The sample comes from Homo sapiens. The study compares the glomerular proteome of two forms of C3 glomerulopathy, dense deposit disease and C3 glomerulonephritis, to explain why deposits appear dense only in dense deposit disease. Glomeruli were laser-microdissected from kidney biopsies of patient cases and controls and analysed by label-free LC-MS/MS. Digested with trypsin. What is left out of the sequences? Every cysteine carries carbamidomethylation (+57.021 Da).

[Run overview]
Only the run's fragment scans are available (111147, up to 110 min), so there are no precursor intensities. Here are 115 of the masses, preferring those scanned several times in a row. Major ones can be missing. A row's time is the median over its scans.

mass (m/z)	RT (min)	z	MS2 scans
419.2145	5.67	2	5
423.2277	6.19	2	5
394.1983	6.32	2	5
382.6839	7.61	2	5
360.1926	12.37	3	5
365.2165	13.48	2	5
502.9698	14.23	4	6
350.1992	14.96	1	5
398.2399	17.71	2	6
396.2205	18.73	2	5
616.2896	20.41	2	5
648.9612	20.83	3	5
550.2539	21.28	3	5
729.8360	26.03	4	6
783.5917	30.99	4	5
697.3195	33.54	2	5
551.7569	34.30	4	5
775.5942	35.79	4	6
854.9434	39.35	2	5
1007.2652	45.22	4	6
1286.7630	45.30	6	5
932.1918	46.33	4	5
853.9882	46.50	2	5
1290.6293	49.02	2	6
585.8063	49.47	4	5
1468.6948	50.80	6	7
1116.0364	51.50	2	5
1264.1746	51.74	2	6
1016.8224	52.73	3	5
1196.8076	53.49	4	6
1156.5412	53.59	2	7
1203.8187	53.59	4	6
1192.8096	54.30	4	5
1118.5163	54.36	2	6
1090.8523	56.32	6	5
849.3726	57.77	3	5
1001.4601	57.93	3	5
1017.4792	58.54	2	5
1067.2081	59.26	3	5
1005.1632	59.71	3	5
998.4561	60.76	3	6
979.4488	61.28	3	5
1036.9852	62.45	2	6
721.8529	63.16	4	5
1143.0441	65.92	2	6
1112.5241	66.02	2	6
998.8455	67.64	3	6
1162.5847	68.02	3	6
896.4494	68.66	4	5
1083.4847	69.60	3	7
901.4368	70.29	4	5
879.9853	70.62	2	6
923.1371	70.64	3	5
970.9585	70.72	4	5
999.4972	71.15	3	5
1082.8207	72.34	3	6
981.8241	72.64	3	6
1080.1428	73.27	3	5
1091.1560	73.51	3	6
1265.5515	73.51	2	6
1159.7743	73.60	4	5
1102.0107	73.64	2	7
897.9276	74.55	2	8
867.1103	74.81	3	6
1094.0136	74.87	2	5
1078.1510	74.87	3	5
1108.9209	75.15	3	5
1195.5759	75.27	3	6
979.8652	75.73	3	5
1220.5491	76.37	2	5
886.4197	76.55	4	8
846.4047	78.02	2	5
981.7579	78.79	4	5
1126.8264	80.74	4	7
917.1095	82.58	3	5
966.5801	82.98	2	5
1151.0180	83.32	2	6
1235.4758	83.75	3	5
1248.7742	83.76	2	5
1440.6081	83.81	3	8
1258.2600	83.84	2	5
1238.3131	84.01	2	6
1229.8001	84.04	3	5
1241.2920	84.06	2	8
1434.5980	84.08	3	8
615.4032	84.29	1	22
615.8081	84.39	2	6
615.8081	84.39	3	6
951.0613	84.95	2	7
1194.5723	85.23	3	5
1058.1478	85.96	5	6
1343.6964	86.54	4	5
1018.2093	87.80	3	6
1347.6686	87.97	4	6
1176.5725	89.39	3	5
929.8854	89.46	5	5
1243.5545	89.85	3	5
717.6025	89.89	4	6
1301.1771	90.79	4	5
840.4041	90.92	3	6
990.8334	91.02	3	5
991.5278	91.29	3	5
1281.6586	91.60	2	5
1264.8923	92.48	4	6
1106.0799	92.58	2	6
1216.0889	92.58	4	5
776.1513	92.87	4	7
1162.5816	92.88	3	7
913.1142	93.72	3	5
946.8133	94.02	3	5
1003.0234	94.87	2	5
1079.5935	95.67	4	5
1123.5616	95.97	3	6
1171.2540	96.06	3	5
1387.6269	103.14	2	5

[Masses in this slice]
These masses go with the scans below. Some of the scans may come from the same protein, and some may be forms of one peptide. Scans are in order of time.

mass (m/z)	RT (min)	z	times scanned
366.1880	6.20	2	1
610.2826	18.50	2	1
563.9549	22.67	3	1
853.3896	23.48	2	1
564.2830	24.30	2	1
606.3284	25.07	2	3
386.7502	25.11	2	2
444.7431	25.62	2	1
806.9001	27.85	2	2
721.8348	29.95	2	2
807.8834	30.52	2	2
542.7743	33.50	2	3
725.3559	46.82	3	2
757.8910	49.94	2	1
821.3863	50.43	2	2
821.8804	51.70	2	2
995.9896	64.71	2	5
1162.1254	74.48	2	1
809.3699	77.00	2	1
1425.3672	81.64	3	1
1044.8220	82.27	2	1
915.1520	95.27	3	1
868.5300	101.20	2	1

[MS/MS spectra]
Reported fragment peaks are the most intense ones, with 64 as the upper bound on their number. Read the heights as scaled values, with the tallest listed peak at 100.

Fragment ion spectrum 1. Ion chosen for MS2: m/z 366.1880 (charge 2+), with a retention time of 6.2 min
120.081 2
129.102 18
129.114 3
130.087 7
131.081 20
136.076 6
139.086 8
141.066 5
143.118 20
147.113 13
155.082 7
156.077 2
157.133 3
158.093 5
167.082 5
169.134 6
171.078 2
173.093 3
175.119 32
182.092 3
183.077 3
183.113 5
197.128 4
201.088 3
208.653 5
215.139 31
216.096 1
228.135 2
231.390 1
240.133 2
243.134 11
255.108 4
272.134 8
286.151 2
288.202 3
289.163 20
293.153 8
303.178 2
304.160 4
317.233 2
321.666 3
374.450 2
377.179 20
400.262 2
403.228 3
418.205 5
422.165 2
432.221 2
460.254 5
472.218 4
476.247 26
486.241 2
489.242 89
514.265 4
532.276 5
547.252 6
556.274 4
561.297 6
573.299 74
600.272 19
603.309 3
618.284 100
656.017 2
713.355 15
Proposed peptide: LEGAGER, 98%
Peaks accounted for: imm R (129.114), y1-NH3 (158.093), y1 (175.119), a2 (215.139), b2 (243.134), y2-H2O (286.151), y2 (304.160), y4 (432.221), y5-NH3 (472.218), y5 (489.242), y6-H2O (600.272), y6 (618.284)

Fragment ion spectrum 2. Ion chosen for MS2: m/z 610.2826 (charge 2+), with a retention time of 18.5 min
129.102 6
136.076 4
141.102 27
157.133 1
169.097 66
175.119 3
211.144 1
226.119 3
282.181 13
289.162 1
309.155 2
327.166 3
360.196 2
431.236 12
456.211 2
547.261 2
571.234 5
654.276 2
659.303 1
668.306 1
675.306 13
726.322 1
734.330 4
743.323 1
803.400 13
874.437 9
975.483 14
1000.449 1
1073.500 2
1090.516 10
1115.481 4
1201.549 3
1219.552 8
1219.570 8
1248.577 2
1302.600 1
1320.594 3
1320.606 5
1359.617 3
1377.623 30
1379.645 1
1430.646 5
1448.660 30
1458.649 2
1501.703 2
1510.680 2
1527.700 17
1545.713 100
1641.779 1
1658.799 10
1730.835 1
Proposed peptide: EDTAKEDAANR, 99%
Peaks accounted for: y1 (175.119), y2 (289.162), y3 (360.196), y4 (431.236), y6 (675.306), y7 (803.400), y8 (874.437), y9 (975.483), y10 (1090.516), prec (1219.552)

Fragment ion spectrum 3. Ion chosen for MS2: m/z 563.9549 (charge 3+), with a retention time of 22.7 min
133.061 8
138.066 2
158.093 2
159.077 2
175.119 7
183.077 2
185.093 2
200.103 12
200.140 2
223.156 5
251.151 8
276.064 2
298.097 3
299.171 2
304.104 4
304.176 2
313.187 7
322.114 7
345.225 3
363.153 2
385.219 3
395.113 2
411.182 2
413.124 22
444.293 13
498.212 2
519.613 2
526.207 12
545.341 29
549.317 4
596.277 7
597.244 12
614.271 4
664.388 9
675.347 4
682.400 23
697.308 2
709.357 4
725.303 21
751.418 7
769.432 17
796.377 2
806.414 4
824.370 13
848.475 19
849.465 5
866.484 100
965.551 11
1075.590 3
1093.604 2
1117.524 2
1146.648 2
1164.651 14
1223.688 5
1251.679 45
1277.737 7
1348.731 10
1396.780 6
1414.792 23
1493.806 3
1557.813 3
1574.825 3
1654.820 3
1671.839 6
Proposed peptide: DCHLAQVPSHTVVAR, 99%
Peaks accounted for: y1-NH3 (158.093), y1 (175.119), int PS (185.093), int AQ (200.103), int HL-CO (223.156), int HL (251.151), b2 (276.064), int CH (298.097), int AQV (299.171), int LAQ (313.187), y3 (345.225), b6++ (363.153), y7++ (385.219), b3-H2O (395.113), int CHL (411.182), b3 (413.124), y4 (444.293), a4 (498.212), b4 (526.207), y5 (545.341), b5 (597.244), y6-H2O (664.388), y6 (682.400), a6 (697.308), b6 (725.303), y7-H2O (751.418), y7 (769.432), a7 (796.377), b7 (824.370), y8-H2O (848.475), y8-NH3 (849.465), y8 (866.484), y9 (965.551), y10-H2O (1075.590), y10 (1093.604), y11-H2O (1146.648), y11 (1164.651), y12 (1277.737), y13-H2O (1396.780), y13 (1414.792), y14 (1574.825)

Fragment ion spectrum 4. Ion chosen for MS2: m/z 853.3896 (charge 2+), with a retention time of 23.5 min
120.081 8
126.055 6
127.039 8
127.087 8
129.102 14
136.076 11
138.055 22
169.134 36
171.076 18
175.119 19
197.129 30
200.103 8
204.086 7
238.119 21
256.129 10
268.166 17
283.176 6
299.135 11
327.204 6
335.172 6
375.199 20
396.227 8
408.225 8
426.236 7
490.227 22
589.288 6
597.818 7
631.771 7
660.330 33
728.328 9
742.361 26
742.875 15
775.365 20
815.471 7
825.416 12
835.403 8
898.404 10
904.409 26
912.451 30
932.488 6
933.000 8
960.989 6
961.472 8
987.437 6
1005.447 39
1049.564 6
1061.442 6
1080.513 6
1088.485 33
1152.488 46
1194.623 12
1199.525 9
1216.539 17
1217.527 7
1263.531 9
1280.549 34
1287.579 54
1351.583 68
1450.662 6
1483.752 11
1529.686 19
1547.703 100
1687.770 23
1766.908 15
Proposed peptide: GTPVAQM[Oxidation]TEDAVDAER, 99%
Peaks accounted for: int PV-CO (169.134), y1 (175.119), int PV (197.129), int AQ (200.103), b3-H2O (238.119), b3 (256.129), int PVA (268.166), y3 (375.199), int PVAQ (396.227), b5-H2O (408.225), b5 (426.236), y4 (490.227), y5 (589.288), y11-H2O++ (631.771), y6 (660.330), y7 (775.365), y8 (904.409), y9-H2O (987.437), y9 (1005.447), y10-CH4SO (1088.485), y10 (1152.488), b12-NH3 (1199.525), b12 (1216.539), y11-NH3 (1263.531), y11 (1280.549), y12-CH4SO (1287.579), y12 (1351.583), y13 (1450.662), y14-H2O (1529.686), y14 (1547.703)

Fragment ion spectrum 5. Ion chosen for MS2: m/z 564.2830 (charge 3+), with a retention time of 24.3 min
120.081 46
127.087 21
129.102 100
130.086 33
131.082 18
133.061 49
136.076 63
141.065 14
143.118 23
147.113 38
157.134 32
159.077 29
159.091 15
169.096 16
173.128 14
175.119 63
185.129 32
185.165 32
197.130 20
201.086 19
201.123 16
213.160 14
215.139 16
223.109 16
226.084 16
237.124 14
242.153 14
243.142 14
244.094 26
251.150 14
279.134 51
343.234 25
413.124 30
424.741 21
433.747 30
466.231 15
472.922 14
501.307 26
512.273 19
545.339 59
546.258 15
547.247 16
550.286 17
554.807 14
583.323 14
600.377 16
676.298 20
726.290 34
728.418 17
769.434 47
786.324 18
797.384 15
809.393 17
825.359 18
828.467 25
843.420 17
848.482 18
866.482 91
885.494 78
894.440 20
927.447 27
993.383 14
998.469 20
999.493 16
Relative to scan 3, the neutral mass is about 0.98 Da heavier. Shared peaks include scan 3's b3, y1, y5, y7 and y8. Moved by the same mass: scan 3's b6 to 726.290, b7 to 825.359.
Proposed peptide: DCHLAQ[Deamidated]VPSHTVVAR, 98%
Peaks accounted for: y1 (175.119), b3 (413.124), y8-H2O++ (424.741), y8++ (433.747), y5 (545.339), y11++ (583.323), b6 (726.290), y7 (769.434), b7 (825.359), y8-H2O (848.482), y8 (866.482)

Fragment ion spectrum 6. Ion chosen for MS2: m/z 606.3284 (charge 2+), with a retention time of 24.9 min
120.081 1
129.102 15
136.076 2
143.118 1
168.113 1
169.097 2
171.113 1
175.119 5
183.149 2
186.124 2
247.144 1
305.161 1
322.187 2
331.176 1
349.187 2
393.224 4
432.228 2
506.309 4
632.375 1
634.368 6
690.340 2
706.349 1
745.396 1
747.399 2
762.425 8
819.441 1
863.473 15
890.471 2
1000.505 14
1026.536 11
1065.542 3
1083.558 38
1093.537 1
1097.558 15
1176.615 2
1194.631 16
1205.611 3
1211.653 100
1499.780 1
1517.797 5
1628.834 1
Proposed peptide: KGYTQQLAFR, 99%
Peaks accounted for: imm F (120.081), imm Y (136.076), b2-H2O (168.113), b2-NH3 (169.097), y1 (175.119), b2 (186.124), y2-NH3 (305.161), y2 (322.187), b3-H2O (331.176), b3 (349.187), y3 (393.224), b4-H2O (432.228), y4 (506.309), y5 (634.368), b6 (706.349), y6-NH3 (745.396), y6 (762.425), b7 (819.441), y7 (863.473), b8 (890.471), y8 (1026.536), y9-H2O (1065.542), y9 (1083.558), prec (1211.653)

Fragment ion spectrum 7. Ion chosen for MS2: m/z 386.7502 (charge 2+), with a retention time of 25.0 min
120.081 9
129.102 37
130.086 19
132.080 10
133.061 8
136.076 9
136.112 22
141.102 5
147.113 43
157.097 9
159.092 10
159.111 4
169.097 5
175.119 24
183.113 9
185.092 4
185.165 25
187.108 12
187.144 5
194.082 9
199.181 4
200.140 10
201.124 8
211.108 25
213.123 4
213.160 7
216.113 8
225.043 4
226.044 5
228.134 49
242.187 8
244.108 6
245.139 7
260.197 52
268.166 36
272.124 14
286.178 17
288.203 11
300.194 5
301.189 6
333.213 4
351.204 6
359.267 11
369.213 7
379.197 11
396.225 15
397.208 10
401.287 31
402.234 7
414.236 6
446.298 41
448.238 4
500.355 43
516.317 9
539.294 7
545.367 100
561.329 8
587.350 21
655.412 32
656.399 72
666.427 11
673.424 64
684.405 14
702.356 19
Proposed peptide: VQVSVLK, 99%
Peaks accounted for: y1-H2O (129.102), y1-NH3 (130.086), y1 (147.113), int VS-CO (159.111), int VS-H2O (169.097), int VS (187.108), a2 (200.140), b2-NH3 (211.108), b2 (228.134), y2-H2O (242.187), y2 (260.197), int VSV-H2O (268.166), int VSV (286.178), int SVL (300.194), y3 (359.267), b4-H2O (396.225), b4-NH3 (397.208), b4 (414.236), y4 (446.298), y5 (545.367), y6-H2O (655.412), y6-NH3 (656.399), y6 (673.424)
Probable second peptide in the scan: IVGWYHTGPK, charge 3, m/z 386.54; its peaks: b2 (213.160), y3 (301.189), y4 (402.234), y5 (539.294), y6 (702.356)

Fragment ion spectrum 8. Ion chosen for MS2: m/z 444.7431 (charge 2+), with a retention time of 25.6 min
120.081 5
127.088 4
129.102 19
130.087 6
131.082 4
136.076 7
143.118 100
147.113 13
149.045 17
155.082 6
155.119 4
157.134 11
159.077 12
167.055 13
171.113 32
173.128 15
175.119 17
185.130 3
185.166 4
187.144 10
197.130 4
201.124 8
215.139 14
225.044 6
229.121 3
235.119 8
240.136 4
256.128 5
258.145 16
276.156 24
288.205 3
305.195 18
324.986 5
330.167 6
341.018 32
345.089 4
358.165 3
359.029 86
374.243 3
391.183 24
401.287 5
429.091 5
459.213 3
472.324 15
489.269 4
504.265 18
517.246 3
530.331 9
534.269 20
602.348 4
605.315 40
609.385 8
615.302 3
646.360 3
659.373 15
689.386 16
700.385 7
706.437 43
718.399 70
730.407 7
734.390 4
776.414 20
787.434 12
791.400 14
Proposed peptide: TGAQ[Deamidated]ELLR, 90%
Peaks accounted for: a2 (131.082), b2 (159.077), y1 (175.119), y2 (288.205), y3 (401.287), y4 (530.331), y5 (659.373), y6 (730.407), y7 (787.434)

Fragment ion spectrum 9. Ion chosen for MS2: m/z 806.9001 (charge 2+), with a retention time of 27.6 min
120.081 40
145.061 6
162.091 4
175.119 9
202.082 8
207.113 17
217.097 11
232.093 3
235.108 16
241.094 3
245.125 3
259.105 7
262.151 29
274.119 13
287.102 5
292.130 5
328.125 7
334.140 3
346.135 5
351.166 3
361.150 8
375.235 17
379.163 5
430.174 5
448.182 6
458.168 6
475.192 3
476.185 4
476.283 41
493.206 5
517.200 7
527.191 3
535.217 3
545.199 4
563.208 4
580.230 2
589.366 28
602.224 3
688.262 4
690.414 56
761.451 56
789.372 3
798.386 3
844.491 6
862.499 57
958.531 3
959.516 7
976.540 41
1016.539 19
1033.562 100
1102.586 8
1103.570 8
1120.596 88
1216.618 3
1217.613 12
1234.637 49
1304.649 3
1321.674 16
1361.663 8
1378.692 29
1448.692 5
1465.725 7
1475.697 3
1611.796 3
Proposed peptide: FSGSNSGNTATLTISR, 99%
Peaks accounted for: imm F (120.081), int SG (145.061), y1 (175.119), int SN (202.082), a2 (207.113), b2-H2O (217.097), int SGS (232.093), b2 (235.108), int GSN-H2O (241.094), y2-NH3 (245.125), int GSN (259.105), y2 (262.151), b3-H2O (274.119), b3 (292.130), int SGSN (346.135), a4 (351.166), b4-H2O (361.150), y3 (375.235), b4 (379.163), b5-H2O (475.192), y4 (476.283), b5 (493.206), b6-NH3 (563.208), b6 (580.230), y5 (589.366), y6 (690.414), y7 (761.451), prec-NH3++ (798.386), y8-H2O (844.491), y8 (862.499), y9-H2O (958.531), y9-NH3 (959.516), y9 (976.540), y10-NH3 (1016.539), y10 (1033.562), y11-H2O (1102.586), y11-NH3 (1103.570), y11 (1120.596), y12-H2O (1216.618), y12-NH3 (1217.613), y12 (1234.637), y13-NH3 (1304.649), y13 (1321.674), y14-NH3 (1361.663), y14 (1378.692), y15-NH3 (1448.692), y15 (1465.725)

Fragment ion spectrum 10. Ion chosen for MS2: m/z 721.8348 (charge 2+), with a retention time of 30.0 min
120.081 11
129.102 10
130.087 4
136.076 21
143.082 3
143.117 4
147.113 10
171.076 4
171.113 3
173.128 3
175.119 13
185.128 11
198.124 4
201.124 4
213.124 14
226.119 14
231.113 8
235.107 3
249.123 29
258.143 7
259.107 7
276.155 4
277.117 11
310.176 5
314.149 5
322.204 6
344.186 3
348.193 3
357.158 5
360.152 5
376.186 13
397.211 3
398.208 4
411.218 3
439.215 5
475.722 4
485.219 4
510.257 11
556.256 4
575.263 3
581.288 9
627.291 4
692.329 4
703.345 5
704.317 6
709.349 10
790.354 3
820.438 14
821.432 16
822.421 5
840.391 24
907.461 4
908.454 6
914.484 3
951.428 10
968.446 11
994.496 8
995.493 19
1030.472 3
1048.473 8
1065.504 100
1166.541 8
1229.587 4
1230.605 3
Proposed peptide: EFTPQMQAAYQ[Deamidated]K, 99%
Peaks accounted for: imm F (120.081), y1-H2O (129.102), y1-NH3 (130.087), imm Y (136.076), int AA (143.082), y1 (147.113), int PQ-CO (198.124), int PQ (226.119), int AY (235.107), a2 (249.123), y2-H2O (258.143), b2-H2O (259.107), y2 (276.155), b2 (277.117), int PQM (357.158), b3-H2O (360.152), y3 (439.215), int PQMQ (485.219), y4 (510.257), int PQMQA (556.256), y10-NH3++ (575.263), y5 (581.288), int PQMQAA (627.291), y6-NH3 (692.329), y6 (709.349), y7 (840.391), y8-NH3 (951.428), y8 (968.446), y9-NH3 (1048.473), y9 (1065.504), y10 (1166.541)

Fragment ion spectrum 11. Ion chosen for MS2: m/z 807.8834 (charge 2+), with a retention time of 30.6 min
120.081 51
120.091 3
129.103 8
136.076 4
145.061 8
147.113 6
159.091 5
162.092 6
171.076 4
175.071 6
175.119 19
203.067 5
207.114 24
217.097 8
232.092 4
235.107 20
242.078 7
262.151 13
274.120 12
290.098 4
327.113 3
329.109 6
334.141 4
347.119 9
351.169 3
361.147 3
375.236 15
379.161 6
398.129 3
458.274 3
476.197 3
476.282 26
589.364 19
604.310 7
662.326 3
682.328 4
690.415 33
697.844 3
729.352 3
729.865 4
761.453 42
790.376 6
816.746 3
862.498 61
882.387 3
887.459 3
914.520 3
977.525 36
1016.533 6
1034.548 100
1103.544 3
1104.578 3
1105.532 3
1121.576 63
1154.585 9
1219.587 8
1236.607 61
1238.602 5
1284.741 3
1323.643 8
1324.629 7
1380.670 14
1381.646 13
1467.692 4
Relative to scan 9, the neutral mass is about 1.97 Da heavier. The peaks in common include that scan's y1, y2, y3, y4, y5, y6, y7 and y8. Moved by the same mass: that scan's y12 to 1236.607, y13 to 1323.643, y14 to 1380.670, y15 to 1467.692.
Proposed peptide: FSGSN[Deamidated]SGN[Deamidated]TATLTISR, 99%
Peaks accounted for: imm F (120.081), int SG (145.061), int SN[Deamidated]-CO (175.071), y1 (175.119), int SN[Deamidated] (203.067), a2 (207.114), b2-H2O (217.097), int SGS (232.092), b2 (235.107), y2 (262.151), b3-H2O (274.120), int SN[Deamidated]S (290.098), int SGSN[Deamidated] (347.119), a4 (351.169), b4-H2O (361.147), y3 (375.236), b4 (379.161), y4-H2O (458.274), y4 (476.282), y5 (589.364), y13++ (662.326), y14-NH3++ (682.328), y6 (690.415), y7 (761.453), y8 (862.498), y9 (977.525), y10-H2O (1016.533), y10 (1034.548), y11 (1121.576), y12-NH3 (1219.587), y12 (1236.607), y13 (1323.643), y14 (1380.670), y15 (1467.692)

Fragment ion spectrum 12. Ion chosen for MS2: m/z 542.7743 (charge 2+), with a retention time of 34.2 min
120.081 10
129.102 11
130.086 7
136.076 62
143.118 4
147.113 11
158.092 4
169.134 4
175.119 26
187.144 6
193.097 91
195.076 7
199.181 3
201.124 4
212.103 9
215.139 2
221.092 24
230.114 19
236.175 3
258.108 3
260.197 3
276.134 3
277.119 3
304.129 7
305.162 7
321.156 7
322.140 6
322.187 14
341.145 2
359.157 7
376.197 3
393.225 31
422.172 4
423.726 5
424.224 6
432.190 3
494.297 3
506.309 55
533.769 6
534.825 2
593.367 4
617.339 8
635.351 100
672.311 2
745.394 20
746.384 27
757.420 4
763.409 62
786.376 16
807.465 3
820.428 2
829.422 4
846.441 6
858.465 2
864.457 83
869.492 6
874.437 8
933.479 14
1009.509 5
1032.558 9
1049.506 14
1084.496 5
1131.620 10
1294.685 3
Relative to scan 6, this peptide measures about 127.11 Da lighter. The peaks in common include that scan's y1, y2, y3 and y4.
Proposed peptide: GYTQQ[Deamidated]LAFR, 99%
Peaks accounted for: imm F (120.081), imm Y (136.076), y1-NH3 (158.092), y1 (175.119), a2 (193.097), int TQ-H2O (212.103), b2 (221.092), int TQ (230.114), int QQ[Deamidated] (258.108), b3-H2O (304.129), y2-NH3 (305.162), b3 (322.140), y2 (322.187), int TQQ[Deamidated]-H2O (341.145), int TQQ[Deamidated] (359.157), y3-NH3 (376.197), y3 (393.225), y7-H2O++ (423.726), y7-NH3++ (424.224), b4-H2O (432.190), y4 (506.309), prec-H2O++ (533.769), y5 (635.351), y6-NH3 (746.384), y6 (763.409), y7-H2O (846.441), y7 (864.457), y8-H2O (1009.509)

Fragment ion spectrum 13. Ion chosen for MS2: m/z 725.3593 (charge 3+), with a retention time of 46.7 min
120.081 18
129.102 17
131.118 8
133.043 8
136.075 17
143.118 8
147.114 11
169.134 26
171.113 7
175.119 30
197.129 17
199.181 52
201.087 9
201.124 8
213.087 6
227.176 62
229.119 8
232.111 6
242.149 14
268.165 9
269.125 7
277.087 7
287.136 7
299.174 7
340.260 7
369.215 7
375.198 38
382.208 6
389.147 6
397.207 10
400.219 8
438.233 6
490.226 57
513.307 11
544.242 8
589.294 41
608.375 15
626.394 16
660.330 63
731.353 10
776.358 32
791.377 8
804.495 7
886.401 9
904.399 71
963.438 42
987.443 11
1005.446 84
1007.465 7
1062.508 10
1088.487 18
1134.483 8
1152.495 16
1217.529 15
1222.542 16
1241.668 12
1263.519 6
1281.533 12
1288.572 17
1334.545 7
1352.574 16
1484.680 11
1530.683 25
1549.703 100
Relative to scan 4, the neutral mass is about 468.29 Da heavier. The peaks in common include scan 4's y1, y3, y4, y5, y6, y8, y9 and y10.
Proposed peptide: ILLQGTPVAQ[Deamidated]M[Oxidation]TEDAVDAER, 98%
Peaks accounted for: int VA-CO (143.118), int PV-CO (169.134), int VA (171.113), y1 (175.119), int PV (197.129), a2 (199.181), int AQ[Deamidated] (201.087), b2 (227.176), int LQ (242.149), int PVA (268.165), int Q[Deamidated]M[Oxidation] (277.087), y2-NH3 (287.136), int LQG (299.174), b3 (340.260), int TPVA (369.215), y3 (375.198), int PVAQ[Deamidated] (397.207), int LQGT (400.219), y4 (490.226), int PVAQ[Deamidated]M[Oxidation] (544.242), y5 (589.294), b6-H2O (608.375), b6 (626.394), y6 (660.330), b8-H2O (804.495), y8-H2O (886.401), y8 (904.399), y9-H2O (987.443), y9 (1005.446), y10-CH4SO (1088.487), y10-H2O (1134.483), y10 (1152.495), y11-CH4SO (1217.529), y11-H2O (1263.519), y11 (1281.533), y12-CH4SO (1288.572), y12-H2O (1334.545), y12 (1352.574), y14-CH4SO (1484.680), y14-H2O (1530.683)

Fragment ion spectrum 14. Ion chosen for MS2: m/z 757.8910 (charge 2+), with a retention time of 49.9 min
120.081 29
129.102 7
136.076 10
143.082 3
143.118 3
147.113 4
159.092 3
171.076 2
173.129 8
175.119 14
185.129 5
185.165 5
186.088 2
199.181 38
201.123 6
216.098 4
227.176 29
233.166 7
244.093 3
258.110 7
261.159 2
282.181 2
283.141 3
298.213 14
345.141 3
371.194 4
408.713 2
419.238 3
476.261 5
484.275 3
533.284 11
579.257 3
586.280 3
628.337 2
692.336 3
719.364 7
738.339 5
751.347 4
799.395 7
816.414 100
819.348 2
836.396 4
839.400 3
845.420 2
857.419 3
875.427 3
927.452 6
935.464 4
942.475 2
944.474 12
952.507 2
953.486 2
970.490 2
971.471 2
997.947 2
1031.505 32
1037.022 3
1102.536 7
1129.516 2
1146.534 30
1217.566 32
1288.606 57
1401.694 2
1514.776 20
Proposed peptide: LLAADSQPWGGPFR, 99%
Peaks accounted for: imm F (120.081), int AA (143.082), imm W (159.092), y1 (175.119), int LA (185.129), a2 (199.181), int SQ (216.098), b2 (227.176), int AAD (258.110), b3 (298.213), int AADS (345.141), int LAAD (371.194), y7++ (408.713), y3 (419.238), y4 (476.261), b5 (484.275), y5 (533.284), y6 (719.364), y7-NH3 (799.395), y7 (816.414), y8-NH3 (927.452), y8 (944.474), y9 (1031.505), y10-NH3 (1129.516), y10 (1146.534), y11 (1217.566), y12 (1288.606), y13 (1401.694), prec (1514.776)

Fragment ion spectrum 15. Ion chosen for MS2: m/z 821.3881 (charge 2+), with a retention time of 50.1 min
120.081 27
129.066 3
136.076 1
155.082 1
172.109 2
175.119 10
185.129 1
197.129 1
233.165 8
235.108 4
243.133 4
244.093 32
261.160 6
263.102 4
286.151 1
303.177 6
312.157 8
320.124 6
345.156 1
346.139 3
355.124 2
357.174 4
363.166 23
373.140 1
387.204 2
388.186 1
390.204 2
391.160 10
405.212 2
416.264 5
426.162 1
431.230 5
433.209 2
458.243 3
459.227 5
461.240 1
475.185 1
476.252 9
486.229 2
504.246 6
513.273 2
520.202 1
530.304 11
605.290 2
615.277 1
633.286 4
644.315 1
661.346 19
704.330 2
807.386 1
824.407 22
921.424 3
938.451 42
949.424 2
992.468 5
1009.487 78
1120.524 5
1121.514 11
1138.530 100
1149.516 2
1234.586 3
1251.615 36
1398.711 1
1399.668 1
Proposed peptide: AGDFLEANYMNLQR, 99%
Peaks accounted for: imm F (120.081), b2 (129.066), imm Y (136.076), y1 (175.119), int FL-CO (233.165), int DF-CO (235.108), int LE (243.133), b3 (244.093), int FL (261.160), int DF (263.102), y2-NH3 (286.151), y2 (303.177), int GDF (320.124), a4 (363.166), int FLE (390.204), b4 (391.160), y3 (416.264), int GDFL (433.209), int FLEA (461.240), a5 (476.252), b5 (504.246), y4-NH3 (513.273), y4 (530.304), a6 (605.290), b6-H2O (615.277), b6 (633.286), y5-NH3 (644.315), y5 (661.346), b7 (704.330), y6-NH3 (807.386), y6 (824.407), y7-NH3 (921.424), y7 (938.451), y8-NH3 (992.468), y8 (1009.487), y9-H2O (1120.524), y9-NH3 (1121.514), y9 (1138.530), y10-NH3 (1234.586), y10 (1251.615)

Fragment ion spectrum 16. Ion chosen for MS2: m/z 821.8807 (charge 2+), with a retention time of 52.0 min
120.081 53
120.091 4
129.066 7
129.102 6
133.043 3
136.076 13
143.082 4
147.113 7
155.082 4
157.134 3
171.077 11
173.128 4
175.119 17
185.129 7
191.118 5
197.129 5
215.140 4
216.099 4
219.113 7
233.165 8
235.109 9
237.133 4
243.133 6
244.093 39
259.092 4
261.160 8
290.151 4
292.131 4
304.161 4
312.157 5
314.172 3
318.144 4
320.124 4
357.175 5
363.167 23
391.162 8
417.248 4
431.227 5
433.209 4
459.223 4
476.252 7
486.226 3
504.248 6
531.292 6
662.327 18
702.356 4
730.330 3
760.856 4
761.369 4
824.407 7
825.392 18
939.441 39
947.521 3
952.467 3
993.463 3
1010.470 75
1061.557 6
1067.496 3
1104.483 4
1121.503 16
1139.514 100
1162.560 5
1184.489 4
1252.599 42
Relative to scan 15, the neutral mass is about 0.99 Da heavier. Recurring here: scan 15's b2, b3, b4, b5 and y1. Moved by the same mass: scan 15's y2 to 304.161, y3 to 417.248, y4 to 531.292, y5 to 662.327, y6 to 825.392.
Proposed peptide: AGDFLEANYMNLQ[Deamidated]R, 99%
Peaks accounted for: imm F (120.081), b2 (129.066), imm Y (136.076), y1 (175.119), int LE-CO (215.140), a3 (216.099), int FL-CO (233.165), int LE (243.133), b3 (244.093), int FL (261.160), y2 (304.161), int LEA (314.172), int GDF (320.124), int NLQ[Deamidated] (357.175), a4 (363.167), b4 (391.162), y3 (417.248), int GDFL (433.209), a5 (476.252), b5 (504.248), y4 (531.292), y5 (662.327), y6 (825.392), y7 (939.441), y8 (1010.470), y9-H2O (1121.503), y9 (1139.514), y10 (1252.599)

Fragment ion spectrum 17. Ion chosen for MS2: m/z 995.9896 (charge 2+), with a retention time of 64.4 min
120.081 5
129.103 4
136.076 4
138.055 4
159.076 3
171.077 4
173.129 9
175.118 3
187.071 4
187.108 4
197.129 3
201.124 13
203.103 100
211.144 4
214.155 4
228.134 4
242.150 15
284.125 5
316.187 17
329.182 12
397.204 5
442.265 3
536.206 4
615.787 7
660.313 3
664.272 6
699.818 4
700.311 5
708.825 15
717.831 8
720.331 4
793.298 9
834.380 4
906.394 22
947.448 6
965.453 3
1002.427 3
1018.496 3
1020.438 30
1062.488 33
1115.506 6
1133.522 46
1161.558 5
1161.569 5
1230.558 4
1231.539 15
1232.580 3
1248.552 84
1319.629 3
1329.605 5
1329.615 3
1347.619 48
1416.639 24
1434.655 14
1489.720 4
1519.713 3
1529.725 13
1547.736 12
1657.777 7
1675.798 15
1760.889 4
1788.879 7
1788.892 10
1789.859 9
Proposed peptide: DAPDHQELNLDVSLQLPS, 99%
Peaks accounted for: a2 (159.076), int SL-CO (173.129), b2 (187.071), int VS (187.108), int SL (201.124), y2 (203.103), int LP (211.144), int LQ-CO (214.155), int LN (228.134), int LQ (242.150), b3 (284.125), y3 (316.187), int SLQ (329.182), int SLQL (442.265), b5 (536.206), b6 (664.272), b13-H2O++ (708.825), b13++ (717.831), int PDHQEL (720.331), b8 (906.394), b9-H2O (1002.427), b9 (1020.438), b10-H2O (1115.506), b10 (1133.522), b11 (1248.552), a12 (1319.629), b12-H2O (1329.605), b12 (1347.619), b13-H2O (1416.639), b13 (1434.655), b14-H2O (1529.725), b14 (1547.736), b15-H2O (1657.777), b15 (1675.798), a16 (1760.889), b16 (1788.879)

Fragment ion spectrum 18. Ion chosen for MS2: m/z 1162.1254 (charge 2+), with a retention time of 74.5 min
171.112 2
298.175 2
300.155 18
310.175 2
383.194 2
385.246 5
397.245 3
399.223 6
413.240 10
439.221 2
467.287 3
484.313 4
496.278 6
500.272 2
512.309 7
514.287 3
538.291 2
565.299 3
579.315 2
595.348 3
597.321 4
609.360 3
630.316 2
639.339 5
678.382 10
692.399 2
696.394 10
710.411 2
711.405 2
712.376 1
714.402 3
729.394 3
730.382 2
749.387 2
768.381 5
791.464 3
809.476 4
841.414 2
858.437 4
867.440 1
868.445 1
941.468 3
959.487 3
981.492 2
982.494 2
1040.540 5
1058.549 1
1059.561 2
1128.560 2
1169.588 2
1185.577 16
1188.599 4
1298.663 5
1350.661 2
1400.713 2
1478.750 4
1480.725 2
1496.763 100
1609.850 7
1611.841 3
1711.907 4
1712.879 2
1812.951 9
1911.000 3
Proposed peptide: LGEIVTTIPTIGFNVETVEYK, 99%
Peaks accounted for: b2 (171.112), b3 (300.155), y2 (310.175), a4 (385.246), int GEIV (399.223), b4 (413.240), y3 (439.221), a5 (484.313), b5 (512.309), y4 (538.291), b6-H2O (595.348), y5 (639.339), b7-H2O (696.394), b7 (714.402), y6 (768.381), b8-H2O (809.476), y7 (867.440), y7 iso1 (868.445), y8 (981.492), y8 iso1 (982.494), y9 (1128.560), y10 (1185.577), y11 (1298.663), y13-H2O (1478.750), y13 (1496.763), y14 (1609.850), y17 (1911.000)

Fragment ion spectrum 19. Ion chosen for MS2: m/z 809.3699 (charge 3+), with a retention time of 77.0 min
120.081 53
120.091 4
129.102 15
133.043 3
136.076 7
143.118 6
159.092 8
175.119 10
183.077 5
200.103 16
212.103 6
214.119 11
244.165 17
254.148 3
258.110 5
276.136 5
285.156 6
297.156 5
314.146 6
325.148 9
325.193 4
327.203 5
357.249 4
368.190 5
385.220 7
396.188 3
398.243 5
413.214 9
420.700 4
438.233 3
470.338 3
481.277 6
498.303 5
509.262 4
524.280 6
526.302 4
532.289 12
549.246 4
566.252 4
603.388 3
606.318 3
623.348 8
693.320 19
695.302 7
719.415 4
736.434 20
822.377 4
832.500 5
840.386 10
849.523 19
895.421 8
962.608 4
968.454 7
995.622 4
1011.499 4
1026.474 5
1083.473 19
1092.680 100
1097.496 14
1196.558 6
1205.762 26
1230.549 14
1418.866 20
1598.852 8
Proposed peptide: HLSPEEFQEVFGMSIEEFDR, 99%
Peaks accounted for: imm F (120.081), y1 (175.119), y6-NH3++ (396.188), b7++ (420.700), b9++ (549.246), y4 (566.252), b6 (693.320), y5 (695.302), b7-H2O (822.377), b7 (840.386), y7 (895.421), b8 (968.454), y8 (1026.474), y9 (1083.473), b9 (1097.496), b10 (1196.558), y10 (1230.549)

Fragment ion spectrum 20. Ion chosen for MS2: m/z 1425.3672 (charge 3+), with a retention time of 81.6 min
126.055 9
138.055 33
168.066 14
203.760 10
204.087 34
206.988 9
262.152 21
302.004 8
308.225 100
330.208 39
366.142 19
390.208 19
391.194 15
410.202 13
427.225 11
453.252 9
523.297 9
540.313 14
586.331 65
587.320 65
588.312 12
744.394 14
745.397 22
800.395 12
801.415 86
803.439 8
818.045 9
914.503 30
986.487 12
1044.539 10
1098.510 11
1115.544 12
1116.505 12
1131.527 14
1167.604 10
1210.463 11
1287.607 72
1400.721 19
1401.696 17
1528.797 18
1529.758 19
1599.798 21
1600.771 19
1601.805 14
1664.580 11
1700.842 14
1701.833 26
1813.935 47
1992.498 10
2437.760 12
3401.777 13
Proposed peptide: QGQIIYNWQGAQSTQDEVAASAILTAQ[Deamidated]LDEELGGTPVQSR, 25%
Peaks accounted for: y2 (262.152), y3 (390.208), int IYN (391.194), b4-NH3 (410.202), b4 (427.225), b5-NH3 (523.297), b5 (540.313), y5 (586.331), y7 (744.394), b7-NH3 (800.395), y8 (801.415), y9 (914.503), b8-NH3 (986.487), y12 (1287.607), y13 (1400.721), y14 (1529.758), y15 (1600.771), y16 (1701.833)

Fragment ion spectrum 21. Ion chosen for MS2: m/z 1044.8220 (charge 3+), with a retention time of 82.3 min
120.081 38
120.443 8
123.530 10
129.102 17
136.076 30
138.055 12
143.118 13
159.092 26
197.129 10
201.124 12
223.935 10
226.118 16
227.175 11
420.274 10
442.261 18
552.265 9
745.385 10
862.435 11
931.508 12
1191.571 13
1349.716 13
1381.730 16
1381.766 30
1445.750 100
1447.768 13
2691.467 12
Proposed peptide: none found

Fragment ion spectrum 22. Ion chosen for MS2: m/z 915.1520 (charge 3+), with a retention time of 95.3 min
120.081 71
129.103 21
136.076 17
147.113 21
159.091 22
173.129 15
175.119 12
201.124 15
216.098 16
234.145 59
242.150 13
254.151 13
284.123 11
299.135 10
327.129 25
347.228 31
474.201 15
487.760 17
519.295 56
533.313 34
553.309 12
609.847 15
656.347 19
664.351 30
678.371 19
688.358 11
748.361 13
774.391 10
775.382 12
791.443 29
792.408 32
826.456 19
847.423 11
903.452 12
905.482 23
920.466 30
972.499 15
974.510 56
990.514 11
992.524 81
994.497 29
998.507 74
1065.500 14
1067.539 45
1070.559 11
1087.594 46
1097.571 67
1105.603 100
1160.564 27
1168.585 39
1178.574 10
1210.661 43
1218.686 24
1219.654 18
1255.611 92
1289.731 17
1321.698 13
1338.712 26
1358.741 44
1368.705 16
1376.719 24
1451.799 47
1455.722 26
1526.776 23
Proposed peptide: QSGAFLSTSEGLILQLVGDAVHPQFK with an M+1 precursor, 90%
Peaks accounted for: imm F (120.081), y1-H2O (129.103), y1 (147.113), b2 (216.098), b4-NH3 (327.129), b5-NH3 (474.201), y4 (519.295), y5 (656.347), b8-H2O (774.391), y7 (826.456), y9 (998.507), b11 (1065.500), y10 (1097.571), b12-H2O (1160.564), b12 (1178.574), y11 (1210.661), y12-NH3 (1321.698), y12 (1338.712), y13 (1451.799)

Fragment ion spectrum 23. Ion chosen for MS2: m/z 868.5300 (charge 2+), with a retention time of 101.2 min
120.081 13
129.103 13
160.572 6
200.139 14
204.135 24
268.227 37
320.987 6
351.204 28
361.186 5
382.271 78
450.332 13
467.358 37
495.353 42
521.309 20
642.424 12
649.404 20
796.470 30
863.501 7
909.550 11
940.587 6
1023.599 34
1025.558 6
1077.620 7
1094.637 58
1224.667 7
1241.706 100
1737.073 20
Proposed peptide: [Myristoyl]-GNIFANLFKGLFGK, 90%
Peaks accounted for: imm F (120.081), y1-H2O (129.103), y2 (204.135), b1 (268.227), y3 (351.204), b2 (382.271), a3 (467.358), b3 (495.353), y5 (521.309), b4 (642.424), y6 (649.404), y7 (796.470), y8 (909.550), b7 (940.587), y9 (1023.599), y10-NH3 (1077.620), y10 (1094.637), y11 (1241.706)

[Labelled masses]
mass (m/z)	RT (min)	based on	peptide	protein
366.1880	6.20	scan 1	LEGAGER	NELFB
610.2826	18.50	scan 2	EDTAKEDAANR	GSN
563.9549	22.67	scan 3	DCHLAQVPSHTVVAR	TF
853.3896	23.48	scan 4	GTPVAQM[Oxidation]TEDAVDAER	C3
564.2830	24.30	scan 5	DCHLAQ[Deamidated]VPSHTVVAR	TF
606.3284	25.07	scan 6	KGYTQQLAFR	C3
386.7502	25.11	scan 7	VQVSVLK	ASS1
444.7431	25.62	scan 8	TGAQ[Deamidated]ELLR	GSN
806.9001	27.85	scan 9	FSGSNSGNTATLTISR	IGLV3-9 (or a close relative)
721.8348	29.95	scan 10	EFTPQMQAAYQ[Deamidated]K	HBD (or a close relative)
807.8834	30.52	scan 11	FSGSN[Deamidated]SGN[Deamidated]TATLTISR	IGLV3-9 (or a close relative)
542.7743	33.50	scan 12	GYTQQ[Deamidated]LAFR	C3
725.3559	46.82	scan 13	ILLQGTPVAQ[Deamidated]M[Oxidation]TEDAVDAER	C3
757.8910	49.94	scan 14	LLAADSQPWGGPFR	CRB2
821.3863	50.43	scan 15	AGDFLEANYMNLQR	C3
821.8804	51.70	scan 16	AGDFLEANYMNLQ[Deamidated]R	C3
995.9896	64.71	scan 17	DAPDHQELNLDVSLQLPS	C3
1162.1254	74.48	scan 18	LGEIVTTIPTIGFNVETVEYK	ARF1 (or a close relative)
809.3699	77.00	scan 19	HLSPEEFQEVFGMSIEEFDR	ABLIM2
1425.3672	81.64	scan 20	QGQIIYNWQGAQSTQDEVAASAILTAQ[Deamidated]LDEELGGTPVQSR (only a guess)	GSN, if the peptide is right
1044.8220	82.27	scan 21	unknown	-
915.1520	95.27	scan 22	QSGAFLSTSEGLILQLVGDAVHPQFK with an M+1 precursor	ISOC2
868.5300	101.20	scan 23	[Myristoyl]-GNIFANLFKGLFGK	ARF1

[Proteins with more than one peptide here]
- Scans 2 and 8: 2 peptides of Gelsolin (GSN, P06396). These scans cover residues 285-295 and 616-623 of its 782 residues. Scan 20 may belong here too.
- Scans 4, 6, 12, 13, 15, 16 and 17: 6 peptides of Complement C3 (C3, P01024). These scans cover residues 980-999, 1051-1060, 1172-1185 and 1285-1302 of its 1663 residues.
- Scans 18 and 23: 2 peptides of ADP-ribosylation factor 1 (ARF1, P84077). These scans cover residues 2-15 and 39-59 of its 181 residues. 1 of the peptides could also come from a close relative.